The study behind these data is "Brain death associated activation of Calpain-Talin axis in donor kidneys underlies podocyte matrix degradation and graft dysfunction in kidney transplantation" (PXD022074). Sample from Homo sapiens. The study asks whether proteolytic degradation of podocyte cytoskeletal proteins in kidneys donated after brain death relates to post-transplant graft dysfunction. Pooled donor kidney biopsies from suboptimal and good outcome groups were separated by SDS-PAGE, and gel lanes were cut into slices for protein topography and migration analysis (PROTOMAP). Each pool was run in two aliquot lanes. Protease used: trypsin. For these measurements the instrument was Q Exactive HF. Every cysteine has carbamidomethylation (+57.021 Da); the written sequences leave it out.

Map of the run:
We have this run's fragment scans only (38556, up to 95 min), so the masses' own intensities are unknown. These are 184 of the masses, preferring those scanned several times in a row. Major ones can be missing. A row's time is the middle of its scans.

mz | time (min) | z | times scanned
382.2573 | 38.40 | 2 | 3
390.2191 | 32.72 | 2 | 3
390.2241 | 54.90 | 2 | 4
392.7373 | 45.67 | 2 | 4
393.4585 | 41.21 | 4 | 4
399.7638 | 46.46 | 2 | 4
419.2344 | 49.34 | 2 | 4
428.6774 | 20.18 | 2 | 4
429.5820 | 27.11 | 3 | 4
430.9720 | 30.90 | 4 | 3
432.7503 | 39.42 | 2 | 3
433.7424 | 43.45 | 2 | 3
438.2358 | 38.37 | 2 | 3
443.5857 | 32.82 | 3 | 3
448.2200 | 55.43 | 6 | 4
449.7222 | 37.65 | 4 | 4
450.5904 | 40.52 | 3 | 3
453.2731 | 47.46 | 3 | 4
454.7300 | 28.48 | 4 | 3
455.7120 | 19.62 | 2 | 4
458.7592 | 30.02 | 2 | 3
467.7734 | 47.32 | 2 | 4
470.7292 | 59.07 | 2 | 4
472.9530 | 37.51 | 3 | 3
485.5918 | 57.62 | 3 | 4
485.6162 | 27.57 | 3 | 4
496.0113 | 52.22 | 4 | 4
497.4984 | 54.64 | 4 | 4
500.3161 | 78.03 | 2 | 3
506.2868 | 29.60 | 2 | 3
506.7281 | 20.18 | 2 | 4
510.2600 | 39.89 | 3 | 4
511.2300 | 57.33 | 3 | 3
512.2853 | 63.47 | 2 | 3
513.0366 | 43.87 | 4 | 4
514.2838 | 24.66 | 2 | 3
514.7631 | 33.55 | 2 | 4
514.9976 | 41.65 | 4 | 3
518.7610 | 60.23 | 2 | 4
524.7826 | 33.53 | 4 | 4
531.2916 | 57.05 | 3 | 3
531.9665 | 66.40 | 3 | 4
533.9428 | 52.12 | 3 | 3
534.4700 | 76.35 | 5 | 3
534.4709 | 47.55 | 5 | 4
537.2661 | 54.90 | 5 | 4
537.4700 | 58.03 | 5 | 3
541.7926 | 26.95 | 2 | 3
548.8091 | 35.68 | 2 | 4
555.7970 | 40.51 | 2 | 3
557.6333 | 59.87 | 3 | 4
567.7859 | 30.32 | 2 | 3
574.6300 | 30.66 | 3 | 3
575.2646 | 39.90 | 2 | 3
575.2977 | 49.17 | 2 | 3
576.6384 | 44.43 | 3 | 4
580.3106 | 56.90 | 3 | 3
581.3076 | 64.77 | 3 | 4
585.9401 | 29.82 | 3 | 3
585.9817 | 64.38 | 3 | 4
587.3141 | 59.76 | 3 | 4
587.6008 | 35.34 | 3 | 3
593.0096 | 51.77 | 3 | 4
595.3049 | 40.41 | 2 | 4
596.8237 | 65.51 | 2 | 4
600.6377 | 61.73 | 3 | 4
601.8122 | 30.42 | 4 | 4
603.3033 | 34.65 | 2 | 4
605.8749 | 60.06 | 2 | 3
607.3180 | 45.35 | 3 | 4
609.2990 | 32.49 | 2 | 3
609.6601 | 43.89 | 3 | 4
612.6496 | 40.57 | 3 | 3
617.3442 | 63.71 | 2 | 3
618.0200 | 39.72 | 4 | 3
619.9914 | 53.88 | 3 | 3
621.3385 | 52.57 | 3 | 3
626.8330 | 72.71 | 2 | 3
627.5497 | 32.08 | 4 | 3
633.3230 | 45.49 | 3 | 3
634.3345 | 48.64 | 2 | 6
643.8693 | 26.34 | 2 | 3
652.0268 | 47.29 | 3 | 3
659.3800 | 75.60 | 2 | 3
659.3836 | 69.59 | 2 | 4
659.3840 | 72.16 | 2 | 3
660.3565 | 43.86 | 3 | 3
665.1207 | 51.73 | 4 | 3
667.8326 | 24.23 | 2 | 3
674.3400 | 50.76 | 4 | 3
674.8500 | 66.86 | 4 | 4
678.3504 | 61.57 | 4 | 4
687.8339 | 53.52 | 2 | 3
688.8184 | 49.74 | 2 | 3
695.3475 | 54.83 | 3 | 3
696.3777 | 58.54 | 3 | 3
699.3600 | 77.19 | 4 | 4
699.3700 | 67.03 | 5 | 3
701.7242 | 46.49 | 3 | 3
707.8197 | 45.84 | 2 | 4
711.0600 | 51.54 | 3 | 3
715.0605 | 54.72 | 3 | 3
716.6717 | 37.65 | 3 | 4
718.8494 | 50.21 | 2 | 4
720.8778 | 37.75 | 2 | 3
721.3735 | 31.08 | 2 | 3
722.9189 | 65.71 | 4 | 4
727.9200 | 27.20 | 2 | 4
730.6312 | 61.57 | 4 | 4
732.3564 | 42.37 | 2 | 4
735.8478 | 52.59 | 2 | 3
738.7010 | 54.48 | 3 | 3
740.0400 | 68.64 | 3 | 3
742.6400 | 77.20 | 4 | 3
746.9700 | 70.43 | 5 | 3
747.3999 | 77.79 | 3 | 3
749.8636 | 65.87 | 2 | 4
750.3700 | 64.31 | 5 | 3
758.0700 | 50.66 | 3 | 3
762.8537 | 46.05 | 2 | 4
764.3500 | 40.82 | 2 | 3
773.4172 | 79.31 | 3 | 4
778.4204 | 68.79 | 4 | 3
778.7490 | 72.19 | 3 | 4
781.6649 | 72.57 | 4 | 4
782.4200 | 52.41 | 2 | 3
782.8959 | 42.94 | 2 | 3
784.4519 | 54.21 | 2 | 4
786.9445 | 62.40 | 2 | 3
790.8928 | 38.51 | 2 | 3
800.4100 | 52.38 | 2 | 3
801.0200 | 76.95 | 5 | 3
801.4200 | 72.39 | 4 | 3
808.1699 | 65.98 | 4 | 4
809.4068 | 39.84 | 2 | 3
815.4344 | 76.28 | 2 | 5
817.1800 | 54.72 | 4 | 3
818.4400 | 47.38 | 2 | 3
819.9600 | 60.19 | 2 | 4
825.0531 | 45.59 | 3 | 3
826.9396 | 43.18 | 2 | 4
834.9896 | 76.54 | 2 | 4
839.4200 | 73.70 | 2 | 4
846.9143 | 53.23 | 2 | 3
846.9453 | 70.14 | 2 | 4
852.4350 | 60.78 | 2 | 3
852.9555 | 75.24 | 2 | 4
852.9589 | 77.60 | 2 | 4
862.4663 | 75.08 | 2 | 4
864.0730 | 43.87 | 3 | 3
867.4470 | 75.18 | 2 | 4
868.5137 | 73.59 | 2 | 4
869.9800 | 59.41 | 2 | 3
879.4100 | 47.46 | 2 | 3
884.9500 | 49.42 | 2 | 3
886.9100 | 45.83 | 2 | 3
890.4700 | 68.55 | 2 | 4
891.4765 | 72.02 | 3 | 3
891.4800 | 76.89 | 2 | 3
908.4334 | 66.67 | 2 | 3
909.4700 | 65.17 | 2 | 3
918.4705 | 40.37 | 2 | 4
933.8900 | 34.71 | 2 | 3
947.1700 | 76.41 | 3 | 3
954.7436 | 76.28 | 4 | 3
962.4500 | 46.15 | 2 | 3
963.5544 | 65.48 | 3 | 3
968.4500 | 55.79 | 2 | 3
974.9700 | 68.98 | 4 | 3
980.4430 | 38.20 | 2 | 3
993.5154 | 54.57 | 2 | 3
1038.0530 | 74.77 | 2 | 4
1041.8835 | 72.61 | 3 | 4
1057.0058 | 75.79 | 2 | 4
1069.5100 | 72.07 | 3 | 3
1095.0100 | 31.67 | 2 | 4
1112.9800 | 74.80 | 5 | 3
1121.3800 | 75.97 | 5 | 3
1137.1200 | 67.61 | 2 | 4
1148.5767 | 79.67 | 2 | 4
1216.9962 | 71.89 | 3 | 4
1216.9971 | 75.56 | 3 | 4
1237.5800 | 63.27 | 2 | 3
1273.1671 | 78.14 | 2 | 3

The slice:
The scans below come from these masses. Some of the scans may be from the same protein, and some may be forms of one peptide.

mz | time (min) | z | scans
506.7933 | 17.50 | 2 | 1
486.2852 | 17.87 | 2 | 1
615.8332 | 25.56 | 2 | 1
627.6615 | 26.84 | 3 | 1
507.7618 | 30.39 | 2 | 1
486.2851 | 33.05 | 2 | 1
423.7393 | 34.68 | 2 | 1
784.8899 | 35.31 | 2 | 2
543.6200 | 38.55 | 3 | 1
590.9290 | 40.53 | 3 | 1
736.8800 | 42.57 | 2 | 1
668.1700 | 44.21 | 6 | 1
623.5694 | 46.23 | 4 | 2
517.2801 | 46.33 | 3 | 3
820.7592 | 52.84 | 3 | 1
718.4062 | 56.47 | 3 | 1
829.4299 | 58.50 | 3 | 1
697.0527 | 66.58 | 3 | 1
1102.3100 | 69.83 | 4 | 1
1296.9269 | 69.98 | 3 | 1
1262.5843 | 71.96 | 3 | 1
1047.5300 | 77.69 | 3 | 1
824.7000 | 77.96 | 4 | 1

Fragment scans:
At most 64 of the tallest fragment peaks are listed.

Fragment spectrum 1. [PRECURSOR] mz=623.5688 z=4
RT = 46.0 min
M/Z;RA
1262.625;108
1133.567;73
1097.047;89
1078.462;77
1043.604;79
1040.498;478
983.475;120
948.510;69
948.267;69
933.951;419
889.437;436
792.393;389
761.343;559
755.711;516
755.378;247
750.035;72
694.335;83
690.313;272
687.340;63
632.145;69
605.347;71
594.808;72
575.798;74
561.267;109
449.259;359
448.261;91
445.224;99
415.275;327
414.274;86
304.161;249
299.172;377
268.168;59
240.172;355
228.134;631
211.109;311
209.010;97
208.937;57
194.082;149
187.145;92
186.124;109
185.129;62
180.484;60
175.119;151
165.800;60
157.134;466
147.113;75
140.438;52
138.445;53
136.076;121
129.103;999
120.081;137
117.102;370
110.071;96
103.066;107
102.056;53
What it could be:
1. VQAINVSSRFEEEIKAEQEER [very high, 99%]
Protein: EF-hand domain-containing protein D2 (EFHD2, Q96C19)
Marked peaks: 102.056: imm(E), 120.081: imm(F), 157.134: internal AI-28, 175.119: y1, 185.129: internal AI, 211.109: b2-17, 228.134: b2, 299.172: b3, 304.161: y2, 445.224: y7^2+, 561.267: y4, 690.313: y5, 755.378: y19^3+, 755.711: y19^3+ isotope, 761.343: y6, 889.437: y7, 933.951: y15^2+, 983.475: y16^2+, 1040.498: y17^2+, 1097.047: y18^2+

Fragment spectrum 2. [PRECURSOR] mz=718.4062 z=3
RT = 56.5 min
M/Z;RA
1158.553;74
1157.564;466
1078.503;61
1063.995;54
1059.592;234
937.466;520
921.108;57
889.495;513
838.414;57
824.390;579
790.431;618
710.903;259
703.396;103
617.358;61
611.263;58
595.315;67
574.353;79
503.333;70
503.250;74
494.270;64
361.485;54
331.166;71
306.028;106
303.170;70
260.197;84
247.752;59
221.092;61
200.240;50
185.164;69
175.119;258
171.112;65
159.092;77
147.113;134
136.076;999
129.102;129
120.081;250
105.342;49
What it could be: unidentified

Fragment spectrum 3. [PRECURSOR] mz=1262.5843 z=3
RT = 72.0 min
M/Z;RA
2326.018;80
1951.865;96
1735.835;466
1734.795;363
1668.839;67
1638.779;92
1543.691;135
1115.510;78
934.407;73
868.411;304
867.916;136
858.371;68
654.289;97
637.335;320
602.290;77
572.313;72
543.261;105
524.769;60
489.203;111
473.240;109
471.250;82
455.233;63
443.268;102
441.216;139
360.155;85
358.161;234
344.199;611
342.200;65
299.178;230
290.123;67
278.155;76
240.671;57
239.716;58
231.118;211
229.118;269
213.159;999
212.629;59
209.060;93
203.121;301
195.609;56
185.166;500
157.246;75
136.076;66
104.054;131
What it could be:
1. VLMVEEPSMNLEWLYGCPPPYHTFEEPVYMK [high, 90%]
Protein: Cytochrome c oxidase subunit 1 (MT-CO1, P00395)
Marked peaks: 104.054: imm(M), 136.076: imm(Y), 185.166: a2, 203.121: internal MV-28, 213.159: b2, 229.118: internal VE, 231.118: internal MV, 278.155: y2, 344.199: b3, 358.161: internal VEE, 441.216: y3, 443.268: b4, 473.240: internal LMVE, 489.203: internal MVEE, 543.261: internal PSMNL, 572.313: b5, 637.335: y5, 867.916: y14^2+, 1734.795: y14, 1951.865: y16, 2326.018: b20-17

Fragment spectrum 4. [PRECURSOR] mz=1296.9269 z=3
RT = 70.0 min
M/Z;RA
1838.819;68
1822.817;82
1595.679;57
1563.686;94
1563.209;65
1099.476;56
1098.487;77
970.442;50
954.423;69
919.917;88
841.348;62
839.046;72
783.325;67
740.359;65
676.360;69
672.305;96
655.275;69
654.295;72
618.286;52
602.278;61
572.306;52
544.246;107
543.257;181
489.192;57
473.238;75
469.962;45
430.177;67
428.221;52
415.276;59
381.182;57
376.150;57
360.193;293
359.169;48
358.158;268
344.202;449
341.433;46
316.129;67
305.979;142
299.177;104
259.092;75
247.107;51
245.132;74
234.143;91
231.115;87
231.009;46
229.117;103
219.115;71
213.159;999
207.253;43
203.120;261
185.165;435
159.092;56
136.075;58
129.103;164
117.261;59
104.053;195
Compared with scan 3, this peptide measures about 103.03 Da heavier. The peaks in common include that scan's b2, b3 and b5. Shifted by that mass: that scan's y2 to 381.182 (y3 here), y3 to 544.246 (y4 here), y5 to 740.359 (y6 here).
What it could be:
1. VLMVEEPSMNLEWLYGCPPPYHTFEEPVYM[+15.9949]KS [low, 60%]
Protein: Cytochrome c oxidase subunit 1 (MT-CO1, P00395), if the peptide is right
Marked peaks: 104.053: imm(M), 136.075: imm(Y), 159.092: imm(W), 185.165: a2, 203.120: internal MV-28, 213.159: b2, 229.117: internal VE, 231.115: internal MV, 234.143: y2, 245.132: internal LM, 259.092: internal EE, 316.129: internal EW, 344.202: b3, 358.158: internal VEE, 360.193: internal PVY, 381.182: y3, 430.177: internal PSMN, 543.257: internal NLEW, 544.246: y4, 572.306: b5, 672.305: internal PSMNLE, 740.359: y6, 1838.819: y30^2+

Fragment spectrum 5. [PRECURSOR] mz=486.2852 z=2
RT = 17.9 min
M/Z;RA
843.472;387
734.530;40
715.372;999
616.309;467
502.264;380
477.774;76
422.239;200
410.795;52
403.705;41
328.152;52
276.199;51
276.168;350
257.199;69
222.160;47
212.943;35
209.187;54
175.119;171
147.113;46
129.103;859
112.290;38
What it could be:
1. KKVNPETR [very high, 99%]
Protein: Surfeit locus protein 1 (SURF1, Q15526)
Marked peaks: 175.119: y1, 257.199: b2, 276.168: y2, 328.152: internal PET, 422.239: y7^2+, 477.774: prec-17^2+, 502.264: y4, 616.309: y5, 715.372: y6, 843.472: y7

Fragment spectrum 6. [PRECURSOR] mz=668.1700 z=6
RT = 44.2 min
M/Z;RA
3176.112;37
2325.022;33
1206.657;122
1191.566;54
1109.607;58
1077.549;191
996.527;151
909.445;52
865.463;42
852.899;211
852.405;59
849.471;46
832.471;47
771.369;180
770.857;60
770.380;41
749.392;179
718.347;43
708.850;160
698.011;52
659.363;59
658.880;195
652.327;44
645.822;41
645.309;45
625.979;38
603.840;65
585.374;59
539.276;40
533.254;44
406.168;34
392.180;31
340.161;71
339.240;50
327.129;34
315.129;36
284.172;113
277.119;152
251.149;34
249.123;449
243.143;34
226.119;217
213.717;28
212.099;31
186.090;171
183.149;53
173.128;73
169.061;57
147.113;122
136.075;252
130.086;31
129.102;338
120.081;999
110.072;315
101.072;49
What it could be:
1. FEGQFSINKVPGNFHVSTHSATAQPQNPDMTHVIHK with an M+3 precursor [very low, 25%]
2. FEGQFSIN[+0.9840]KVPGNFHVSTHSATAQPQNPDMTHVIHK with an M+2 precursor [very low, 15%]
3. FEGQFSINKVPGN[+0.9840]FHVSTHSATAQPQNPDMTHVIHK with an M+2 precursor [very low, 15%]
The extra dalton could be deamidation or an isotope peak.
Protein: Endoplasmic reticulum-Golgi intermediate compartment protein 1 (ERGIC1, Q969X5), if the peptide is right
Marked peaks under the best match: 101.072: imm(Q), 110.072: imm(H), 120.081: imm(F), 129.102: y1-18, 130.086: y1-17, 147.113: y1, 226.119: internal QP, 243.143: internal NK, 249.123: a2, 251.149: internal IH, 277.119: b2, 284.172: y2, 315.129: internal EGQ, 327.129: internal NPD, 340.161: internal PQN, 539.276: y9^2+, 708.850: y12^2+, 865.463: y7, 1077.549: y9

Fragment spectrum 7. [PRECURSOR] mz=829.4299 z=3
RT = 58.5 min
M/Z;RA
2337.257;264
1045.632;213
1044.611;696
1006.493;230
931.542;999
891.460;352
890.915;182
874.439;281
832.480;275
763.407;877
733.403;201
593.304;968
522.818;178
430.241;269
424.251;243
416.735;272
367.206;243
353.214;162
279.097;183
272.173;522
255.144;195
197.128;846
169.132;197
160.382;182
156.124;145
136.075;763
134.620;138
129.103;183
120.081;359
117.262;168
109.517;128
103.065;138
What it could be:
1. [+26.0157]-LGVGAATHVVIYDASDQGLYSAPR [high, 85%]
Protein: 3-mercaptopyruvate sulfurtransferase (MPST, P25325)
Marked peaks: 136.075: imm(Y), 169.132: a2, 197.128: b2, 255.144: y2-17, 272.173: y2, 279.097: internal YD, 353.214: b4, 367.206: b8^2+, 416.735: b9^2+, 424.251: b5, 430.241: y4, 522.818: b11^2+, 593.304: y5, 733.403: b8, 763.407: y7, 832.480: b9, 874.439: y8-17, 891.460: y8, 931.542: b10, 1006.493: y9, 1044.611: b11

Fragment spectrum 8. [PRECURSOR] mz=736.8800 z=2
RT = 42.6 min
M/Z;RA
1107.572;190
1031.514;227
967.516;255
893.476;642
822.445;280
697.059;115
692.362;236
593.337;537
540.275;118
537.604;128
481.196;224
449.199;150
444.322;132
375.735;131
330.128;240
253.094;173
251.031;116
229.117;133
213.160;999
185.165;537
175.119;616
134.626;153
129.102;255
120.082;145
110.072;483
What it could be:
1. LDHDVAAAVSGVYR [high, 90%]
Protein: Biogenesis of lysosome-related organelles complex 1 subunit 3 (BLOC1S3, Q6QNY0)
Marked peaks: 110.072: imm(H), 175.119: y1, 229.117: b2, 481.196: b4, 822.445: y8, 893.476: y9, 1107.572: y11

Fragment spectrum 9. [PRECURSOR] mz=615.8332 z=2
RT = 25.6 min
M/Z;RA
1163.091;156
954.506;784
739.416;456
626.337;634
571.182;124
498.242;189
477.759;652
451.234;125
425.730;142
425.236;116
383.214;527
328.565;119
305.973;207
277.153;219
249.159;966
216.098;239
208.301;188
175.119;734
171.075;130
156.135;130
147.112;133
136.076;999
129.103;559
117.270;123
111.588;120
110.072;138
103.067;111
What it could be:
1. YLSQLKDAHR [very high, 99%]
Protein: Coatomer subunit epsilon (COPE, O14579)
Marked peaks: 110.072: imm(H), 136.076: imm(Y), 175.119: y1, 216.098: internal SQ, 249.159: a2, 277.153: b2, 383.214: y3, 425.236: y7-18^2+, 425.730: y7-17^2+, 477.759: y8^2+, 498.242: y4, 626.337: y5, 739.416: y6, 954.506: y8

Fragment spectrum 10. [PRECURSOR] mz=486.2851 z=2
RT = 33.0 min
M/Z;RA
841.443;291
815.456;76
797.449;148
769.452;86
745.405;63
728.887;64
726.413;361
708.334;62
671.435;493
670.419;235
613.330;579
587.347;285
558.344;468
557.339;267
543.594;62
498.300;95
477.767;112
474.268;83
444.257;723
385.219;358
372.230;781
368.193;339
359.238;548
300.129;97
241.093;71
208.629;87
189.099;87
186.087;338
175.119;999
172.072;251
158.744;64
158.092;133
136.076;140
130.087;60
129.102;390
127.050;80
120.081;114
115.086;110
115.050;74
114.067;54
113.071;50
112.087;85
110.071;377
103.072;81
What it could be:
1. LDRLDLAR [very high, 99%]
Protein: Coatomer subunit epsilon (COPE, O14579)
Marked peaks: 112.087: imm(R-17), 158.092: y1-17, 175.119: y1, 359.238: y3, 368.193: b3-17, 372.230: y6^2+, 385.219: b3, 474.268: y4, 477.767: prec-17^2+, 498.300: b4, 587.347: y5, 613.330: b5, 726.413: b6, 769.452: a7, 797.449: b7, 841.443: y7-17

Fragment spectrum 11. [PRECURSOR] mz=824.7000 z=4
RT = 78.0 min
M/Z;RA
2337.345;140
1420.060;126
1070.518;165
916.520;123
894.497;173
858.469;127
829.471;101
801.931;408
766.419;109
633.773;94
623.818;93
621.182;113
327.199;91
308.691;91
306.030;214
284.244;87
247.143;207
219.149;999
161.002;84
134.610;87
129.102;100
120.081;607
What it could be: not identified

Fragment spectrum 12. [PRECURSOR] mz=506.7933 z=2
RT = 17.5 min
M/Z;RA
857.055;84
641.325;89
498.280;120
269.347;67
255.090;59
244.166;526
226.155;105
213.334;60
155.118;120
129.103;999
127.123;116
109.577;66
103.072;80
What it could be:
1. KPATDGAKPK [high, 90%]
Protein: Histone deacetylase complex subunit SAP130 (SAP130, Q9H0E3)
Marked peaks: 129.103: y1-18, 226.155: b2, 244.166: y2, 498.280: prec-17^2+, 641.325: b7

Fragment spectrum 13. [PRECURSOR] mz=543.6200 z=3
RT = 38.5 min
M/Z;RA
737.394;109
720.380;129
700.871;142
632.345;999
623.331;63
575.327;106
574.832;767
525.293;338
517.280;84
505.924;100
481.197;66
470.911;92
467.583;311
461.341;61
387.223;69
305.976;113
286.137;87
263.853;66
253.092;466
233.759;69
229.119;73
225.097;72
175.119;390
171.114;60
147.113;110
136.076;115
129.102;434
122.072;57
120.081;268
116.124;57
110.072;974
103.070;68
Compared with scan 8, the neutral mass is about 156.09 Da heavier. Recurring here: scan 8's b2, b4 and y1.
What it could be:
1. LDHDVAAAVSGVYRR [high, 90%]
Protein: Biogenesis of lysosome-related organelles complex 1 subunit 3 (BLOC1S3, Q6QNY0)
Marked peaks: 110.072: imm(H), 136.076: imm(Y), 171.114: internal VA, 175.119: y1, 225.097: internal DH-28, 229.119: b2, 253.092: internal DH, 286.137: internal DVA, 467.583: y13^3+, 481.197: b4, 505.924: y14^3+, 525.293: y10^2+, 574.832: y11^2+, 623.331: y12-18^2+, 632.345: y12^2+, 700.871: y13^2+, 720.380: y6-17, 737.394: y6

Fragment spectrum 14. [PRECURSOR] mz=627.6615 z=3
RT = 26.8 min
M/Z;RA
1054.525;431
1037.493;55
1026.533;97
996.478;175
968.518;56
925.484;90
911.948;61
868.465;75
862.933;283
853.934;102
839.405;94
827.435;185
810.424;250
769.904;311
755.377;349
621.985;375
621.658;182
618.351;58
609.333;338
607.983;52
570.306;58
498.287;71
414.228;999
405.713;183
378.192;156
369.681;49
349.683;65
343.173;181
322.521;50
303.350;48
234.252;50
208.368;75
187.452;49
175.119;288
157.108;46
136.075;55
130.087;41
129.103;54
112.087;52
What it could be:
1. RADLNQGIGEPQSPSRR [very high, 99%]
Protein: EF-hand domain-containing protein D2 (EFHD2, Q96C19)
Marked peaks: 112.087: imm(R-17), 157.108: y1-18, 175.119: y1, 343.173: b3, 349.683: b6^2+, 369.681: b7-17^2+, 378.192: b7^2+, 405.713: y7-17^2+, 414.228: y7^2+, 570.306: b5, 621.658: prec-18^3+, 621.985: prec-17^3+, 755.377: b7, 769.904: y14^2+, 810.424: y7-17, 853.934: b16^2+, 862.933: y16^2+, 868.465: b8, 925.484: b9, 996.478: y9-17, 1026.533: a10, 1037.493: b10-17, 1054.525: b10

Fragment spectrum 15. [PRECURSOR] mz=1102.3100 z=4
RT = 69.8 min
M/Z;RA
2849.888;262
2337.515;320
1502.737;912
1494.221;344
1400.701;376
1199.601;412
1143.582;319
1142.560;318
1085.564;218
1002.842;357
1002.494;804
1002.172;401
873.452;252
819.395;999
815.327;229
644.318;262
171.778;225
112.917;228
What it could be:
1. DGIEPGHIPGTVNIPFTDFLSQEGLEKSPEEIRHLFQEK with an M+2 precursor [low, 60%]
Protein: 3-mercaptopyruvate sulfurtransferase (MPST, P25325), if the peptide is right
Marked peaks: 644.318: b13^2+, 819.395: b8, 873.452: b17^2+, 1002.172: y25^3+, 1142.560: y19^2+, 1400.701: b14, 1494.221: y25-17^2+, 1502.737: y25^2+

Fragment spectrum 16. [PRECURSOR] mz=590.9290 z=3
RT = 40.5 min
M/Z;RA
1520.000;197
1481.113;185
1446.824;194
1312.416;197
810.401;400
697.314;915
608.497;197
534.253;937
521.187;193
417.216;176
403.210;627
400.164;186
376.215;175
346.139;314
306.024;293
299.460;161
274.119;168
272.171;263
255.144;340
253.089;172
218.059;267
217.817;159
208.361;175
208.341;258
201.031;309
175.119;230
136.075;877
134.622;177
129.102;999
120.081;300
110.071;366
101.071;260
What it could be:
1. GCFDHSKELYMMPR [very high, 99%]
Protein: Surfeit locus protein 1 (SURF1, Q15526)
Marked peaks: 110.071: imm(H), 120.081: imm(F), 136.075: imm(Y), 175.119: y1, 218.059: b2, 255.144: y2-17, 272.171: y2, 400.164: internal FDH, 403.210: y3, 534.253: y4, 697.314: y5, 810.401: y6

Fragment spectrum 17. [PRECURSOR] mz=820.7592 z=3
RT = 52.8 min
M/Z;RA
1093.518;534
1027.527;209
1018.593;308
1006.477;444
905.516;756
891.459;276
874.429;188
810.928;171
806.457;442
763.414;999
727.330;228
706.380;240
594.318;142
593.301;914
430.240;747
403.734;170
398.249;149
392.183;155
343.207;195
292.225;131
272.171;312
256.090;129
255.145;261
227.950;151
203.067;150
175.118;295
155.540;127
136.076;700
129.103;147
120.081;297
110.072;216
Relative to scan 7, this peptide measures about 26.01 Da lighter. Recurring here: scan 7's y2, y4, y5, y7, y8 and y9. Moved by the same mass, divided by the ion's charge: that scan's b9 to 806.457, b9^2+ to 403.734, b10 to 905.516, b11 to 1018.593.
What it could be:
1. LGVGAATHVVIYDASDQGLYSAPR [very high, 99%]
Protein: 3-mercaptopyruvate sulfurtransferase (MPST, P25325)
Marked peaks: 110.072: imm(H), 136.076: imm(Y), 175.118: y1, 203.067: internal SD, 255.145: y2-17, 272.171: y2, 343.207: y3, 392.183: internal IYD, 403.734: b9^2+, 430.240: y4, 593.301: y5, 706.380: y6, 763.414: y7, 806.457: b9, 874.429: y8-17, 891.459: y8, 905.516: b10, 1006.477: y9, 1018.593: b11, 1093.518: y10

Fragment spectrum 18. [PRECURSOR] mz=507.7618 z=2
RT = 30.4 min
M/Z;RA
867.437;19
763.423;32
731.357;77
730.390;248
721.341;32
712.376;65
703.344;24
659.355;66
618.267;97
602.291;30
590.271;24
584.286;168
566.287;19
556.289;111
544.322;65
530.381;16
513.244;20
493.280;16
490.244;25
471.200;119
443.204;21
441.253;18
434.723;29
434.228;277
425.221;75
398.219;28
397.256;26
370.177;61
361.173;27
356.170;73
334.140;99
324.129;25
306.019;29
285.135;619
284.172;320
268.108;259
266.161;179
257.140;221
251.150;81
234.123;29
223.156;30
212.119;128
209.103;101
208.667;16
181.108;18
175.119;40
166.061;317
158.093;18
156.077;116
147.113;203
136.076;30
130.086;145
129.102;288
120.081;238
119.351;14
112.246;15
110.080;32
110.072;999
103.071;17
What it could be:
1. FHADFIHK [very high, 99%]
Protein: Serine hydrolase BPHL (BPHL, Q86WA6)
Marked peaks: 110.072: imm(H), 120.081: imm(F), 129.102: y1-18, 130.086: y1-17, 147.113: y1, 181.108: internal HA-28, 209.103: internal HA, 223.156: internal IH-28, 251.150: internal IH, 257.140: a2, 266.161: y2-18, 284.172: y2, 285.135: b2, 324.129: internal HAD, 334.140: internal ADF, 356.170: b3, 397.256: y3, 398.219: internal FIH, 425.221: y7-18^2+, 434.228: y7^2+, 443.204: a4, 471.200: b4, 513.244: internal DFIH, 544.322: y4, 590.271: a5, 618.267: b5, 659.355: y5, 712.376: y6-18, 730.390: y6, 731.357: b6

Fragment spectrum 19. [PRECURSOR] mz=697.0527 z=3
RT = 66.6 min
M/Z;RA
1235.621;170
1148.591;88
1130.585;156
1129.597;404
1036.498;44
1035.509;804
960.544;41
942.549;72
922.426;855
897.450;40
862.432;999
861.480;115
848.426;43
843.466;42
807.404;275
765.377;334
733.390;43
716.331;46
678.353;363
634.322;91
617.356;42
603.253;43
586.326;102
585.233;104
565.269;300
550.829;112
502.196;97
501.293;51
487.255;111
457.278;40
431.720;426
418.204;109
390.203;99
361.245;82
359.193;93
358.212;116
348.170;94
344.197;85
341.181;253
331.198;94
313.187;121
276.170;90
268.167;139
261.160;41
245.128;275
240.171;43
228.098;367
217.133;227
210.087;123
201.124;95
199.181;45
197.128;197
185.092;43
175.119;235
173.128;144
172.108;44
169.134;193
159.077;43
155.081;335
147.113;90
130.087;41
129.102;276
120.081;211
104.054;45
What it could be:
1. VPFLEFKVPGIPSGMETLK [very high, 99%]
Protein: Sulfotransferase 1A2 (SULT1A2, P50226)
Marked peaks: 104.054: imm(M), 120.081: imm(F), 129.102: y1-18, 130.087: y1-17, 147.113: y1, 169.134: a2, 197.128: b2, 268.167: internal PGI, 344.197: b3, 358.212: internal PFL, 361.245: y3, 390.203: internal FLE, 431.720: y8^2+, 457.278: b4, 487.255: internal PFLE, 502.196: internal PSGME, 586.326: b5, 634.322: internal PFLEF, 678.353: y6, 733.390: b6, 765.377: y7, 843.466: b7-18, 861.480: b7, 862.432: y8, 942.549: b8-18, 960.544: b8, 1129.597: y11

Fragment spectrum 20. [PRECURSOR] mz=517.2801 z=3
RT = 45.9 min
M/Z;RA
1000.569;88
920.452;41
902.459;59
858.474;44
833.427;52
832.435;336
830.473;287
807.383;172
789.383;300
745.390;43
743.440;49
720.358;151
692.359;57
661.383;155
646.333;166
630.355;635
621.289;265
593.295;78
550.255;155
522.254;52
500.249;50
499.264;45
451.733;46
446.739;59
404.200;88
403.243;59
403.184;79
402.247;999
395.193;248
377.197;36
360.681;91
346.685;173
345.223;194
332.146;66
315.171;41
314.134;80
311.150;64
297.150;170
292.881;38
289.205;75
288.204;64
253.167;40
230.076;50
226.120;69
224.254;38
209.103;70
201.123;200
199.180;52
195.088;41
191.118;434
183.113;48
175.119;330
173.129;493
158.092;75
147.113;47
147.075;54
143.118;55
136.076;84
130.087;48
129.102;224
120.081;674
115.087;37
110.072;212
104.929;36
What it could be:
1. AFGHHAVSLLDGGLR [very high, 99%]
Protein: 3-mercaptopyruvate sulfurtransferase (MPST, P25325)
Marked peaks: 110.072: imm(H), 120.081: imm(F), 158.092: y1-17, 173.129: internal SL-28, 175.119: y1, 183.113: internal SL-18, 191.118: a2, 195.088: internal GH, 201.123: internal SL, 209.103: internal HA, 230.076: internal DGG, 288.204: y2, 311.150: b6^2+, 332.146: internal GHH, 345.223: y3, 360.681: b7^2+, 395.193: b8-18^2+, 402.247: y4, 403.184: internal GHHA, 404.200: b8^2+, 451.733: b9-18^2+, 499.264: y5-18, 500.249: y5-17, 522.254: a5, 550.255: b5, 593.295: a6, 621.289: b6, 630.355: y6, 692.359: a7, 720.358: b7, 743.440: y7, 789.383: b8-18, 807.383: b8, 830.473: y8, 902.459: b9-18, 1000.569: y10

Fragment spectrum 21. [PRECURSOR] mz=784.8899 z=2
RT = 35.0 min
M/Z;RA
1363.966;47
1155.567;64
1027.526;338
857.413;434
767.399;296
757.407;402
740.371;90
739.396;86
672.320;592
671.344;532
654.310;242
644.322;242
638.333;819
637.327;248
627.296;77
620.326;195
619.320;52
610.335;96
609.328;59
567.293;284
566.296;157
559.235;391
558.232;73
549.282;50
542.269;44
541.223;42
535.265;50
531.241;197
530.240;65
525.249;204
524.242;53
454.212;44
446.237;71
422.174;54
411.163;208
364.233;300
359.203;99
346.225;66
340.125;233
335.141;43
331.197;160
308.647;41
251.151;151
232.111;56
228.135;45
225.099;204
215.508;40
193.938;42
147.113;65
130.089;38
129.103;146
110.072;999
What it could be:
1. ADLNQGIGEPQSPSR [high, 85%]
Protein: EF-hand domain-containing protein D2 (EFHD2, Q96C19)
Marked peaks: 359.203: y3, 446.237: y4, 524.242: b5-18, 654.310: y6-17, 671.344: y6, 740.371: y14-18^2+, 857.413: y8, 1027.526: y10, 1155.567: y11

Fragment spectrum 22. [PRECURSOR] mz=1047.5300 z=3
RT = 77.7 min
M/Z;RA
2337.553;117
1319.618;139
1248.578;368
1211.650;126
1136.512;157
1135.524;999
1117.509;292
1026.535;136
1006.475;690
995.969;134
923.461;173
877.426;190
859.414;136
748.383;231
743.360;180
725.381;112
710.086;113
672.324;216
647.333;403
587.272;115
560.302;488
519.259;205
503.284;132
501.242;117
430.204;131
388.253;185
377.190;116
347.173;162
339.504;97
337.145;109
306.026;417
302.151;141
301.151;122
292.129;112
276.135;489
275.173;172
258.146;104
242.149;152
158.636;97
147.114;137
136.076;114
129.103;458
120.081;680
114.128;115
What it could be:
1. ATFQAYQILIGKDIEEAIEEETSGDLQK with an M+1 precursor [very high, 99%]
Protein: Annexin A13 (ANXA13, P27216)
Marked peaks: 120.081: imm(F), 129.103: y1-18, 136.076: imm(Y), 147.114: y1, 242.149: internal QI, 258.146: y2-17, 275.173: y2, 276.135: internal FQ, 292.129: internal YQ, 301.151: internal GKD, 302.151: b3-18, 347.173: internal FQA, 388.253: y3, 430.204: b4-18, 501.242: b5-18, 503.284: y4, 519.259: b5, 560.302: y5, 647.333: y6, 725.381: b13^2+, 748.383: y7, 859.414: y8-18, 877.426: y8, 923.461: b8, 995.969: y18^2+, 1006.475: y9, 1117.509: y10-18, 1135.524: y10, 1248.578: y11, 1319.618: y12

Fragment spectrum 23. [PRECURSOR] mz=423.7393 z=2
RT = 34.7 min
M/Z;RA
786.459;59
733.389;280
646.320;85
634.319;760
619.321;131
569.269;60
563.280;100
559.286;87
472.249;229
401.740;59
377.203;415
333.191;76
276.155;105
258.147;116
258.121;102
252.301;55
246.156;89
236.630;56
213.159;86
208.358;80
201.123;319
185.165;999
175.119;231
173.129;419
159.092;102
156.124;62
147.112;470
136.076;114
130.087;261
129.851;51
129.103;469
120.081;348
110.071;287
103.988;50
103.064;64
What it could be:
1. IVAWTEK [very high, 99%]
Protein: Mast cell carboxypeptidase A (CPA3, P15088)
Marked peaks: 129.103: y1-18, 130.087: y1-17, 147.112: y1, 159.092: imm(W), 185.165: a2, 213.159: b2, 258.147: y2-18, 276.155: y2, 377.203: y3, 563.280: y4, 634.319: y5, 733.389: y6

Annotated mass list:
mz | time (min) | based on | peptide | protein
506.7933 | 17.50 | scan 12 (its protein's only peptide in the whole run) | KPATDGAKPK | SAP130 (rests on one peptide)
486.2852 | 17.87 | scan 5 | KKVNPETR | SURF1
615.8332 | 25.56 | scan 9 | YLSQLKDAHR | COPE
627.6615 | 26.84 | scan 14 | RADLNQGIGEPQSPSRR | EFHD2
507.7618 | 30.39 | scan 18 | FHADFIHK | BPHL
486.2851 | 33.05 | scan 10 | LDRLDLAR | COPE
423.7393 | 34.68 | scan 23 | IVAWTEK | CPA3
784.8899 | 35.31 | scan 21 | ADLNQGIGEPQSPSR | EFHD2
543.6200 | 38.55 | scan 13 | LDHDVAAAVSGVYRR | BLOC1S3
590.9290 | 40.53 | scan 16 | GCFDHSKELYMMPR | SURF1
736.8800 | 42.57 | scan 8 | LDHDVAAAVSGVYR | BLOC1S3
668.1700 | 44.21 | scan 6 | FEGQFSINKVPGNFHVSTHSATAQPQNPDMTHVIHK with an M+3 precursor (only a guess) | ERGIC1, if the peptide is right
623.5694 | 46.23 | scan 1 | VQAINVSSRFEEEIKAEQEER | EFHD2
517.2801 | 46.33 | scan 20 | AFGHHAVSLLDGGLR | MPST
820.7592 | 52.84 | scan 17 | LGVGAATHVVIYDASDQGLYSAPR | MPST
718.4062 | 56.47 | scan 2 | unlabelled | -
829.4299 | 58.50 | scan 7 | [+26.0157]-LGVGAATHVVIYDASDQGLYSAPR | MPST
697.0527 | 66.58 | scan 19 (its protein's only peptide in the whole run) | VPFLEFKVPGIPSGMETLK | SULT1A2 (rests on one peptide)
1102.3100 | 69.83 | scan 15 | DGIEPGHIPGTVNIPFTDFLSQEGLEKSPEEIRHLFQEK with an M+2 precursor (uncertain) | MPST, if the peptide is right
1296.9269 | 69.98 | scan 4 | VLMVEEPSMNLEWLYGCPPPYHTFEEPVYM[+15.9949]KS (uncertain) | MT-CO1, if the peptide is right
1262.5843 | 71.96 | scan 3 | VLMVEEPSMNLEWLYGCPPPYHTFEEPVYMK | MT-CO1
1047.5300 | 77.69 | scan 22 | ATFQAYQILIGKDIEEAIEEETSGDLQK with an M+1 precursor | ANXA13
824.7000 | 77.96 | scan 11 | unlabelled | -

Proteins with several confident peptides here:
- Scans 1, 14 and 21: 3 peptides of EF-hand domain-containing protein D2 (EFHD2, Q96C19). These scans cover residues 62-78 and 198-218 of its 240 residues.
- Scans 5 and 16: 2 peptides of Surfeit locus protein 1 (SURF1, Q15526). These scans cover residues 124-137 and 185-192 of its 300 residues.
- Scans 7, 17 and 20: 2 peptides of 3-mercaptopyruvate sulfurtransferase (MPST, P25325). These scans cover residues 89-112 and 119-133 of its 297 residues. Scan 15 may belong here too.
- Scans 8 and 13: 2 peptides of Biogenesis of lysosome-related organelles complex 1 subunit 3 (BLOC1S3, Q6QNY0). These scans cover residues 120-134 of its 202 residues.
- Scans 9 and 10: 2 peptides of Coatomer subunit epsilon (COPE, O14579). These scans cover residues 159-166 and 273-282 of its 308 residues.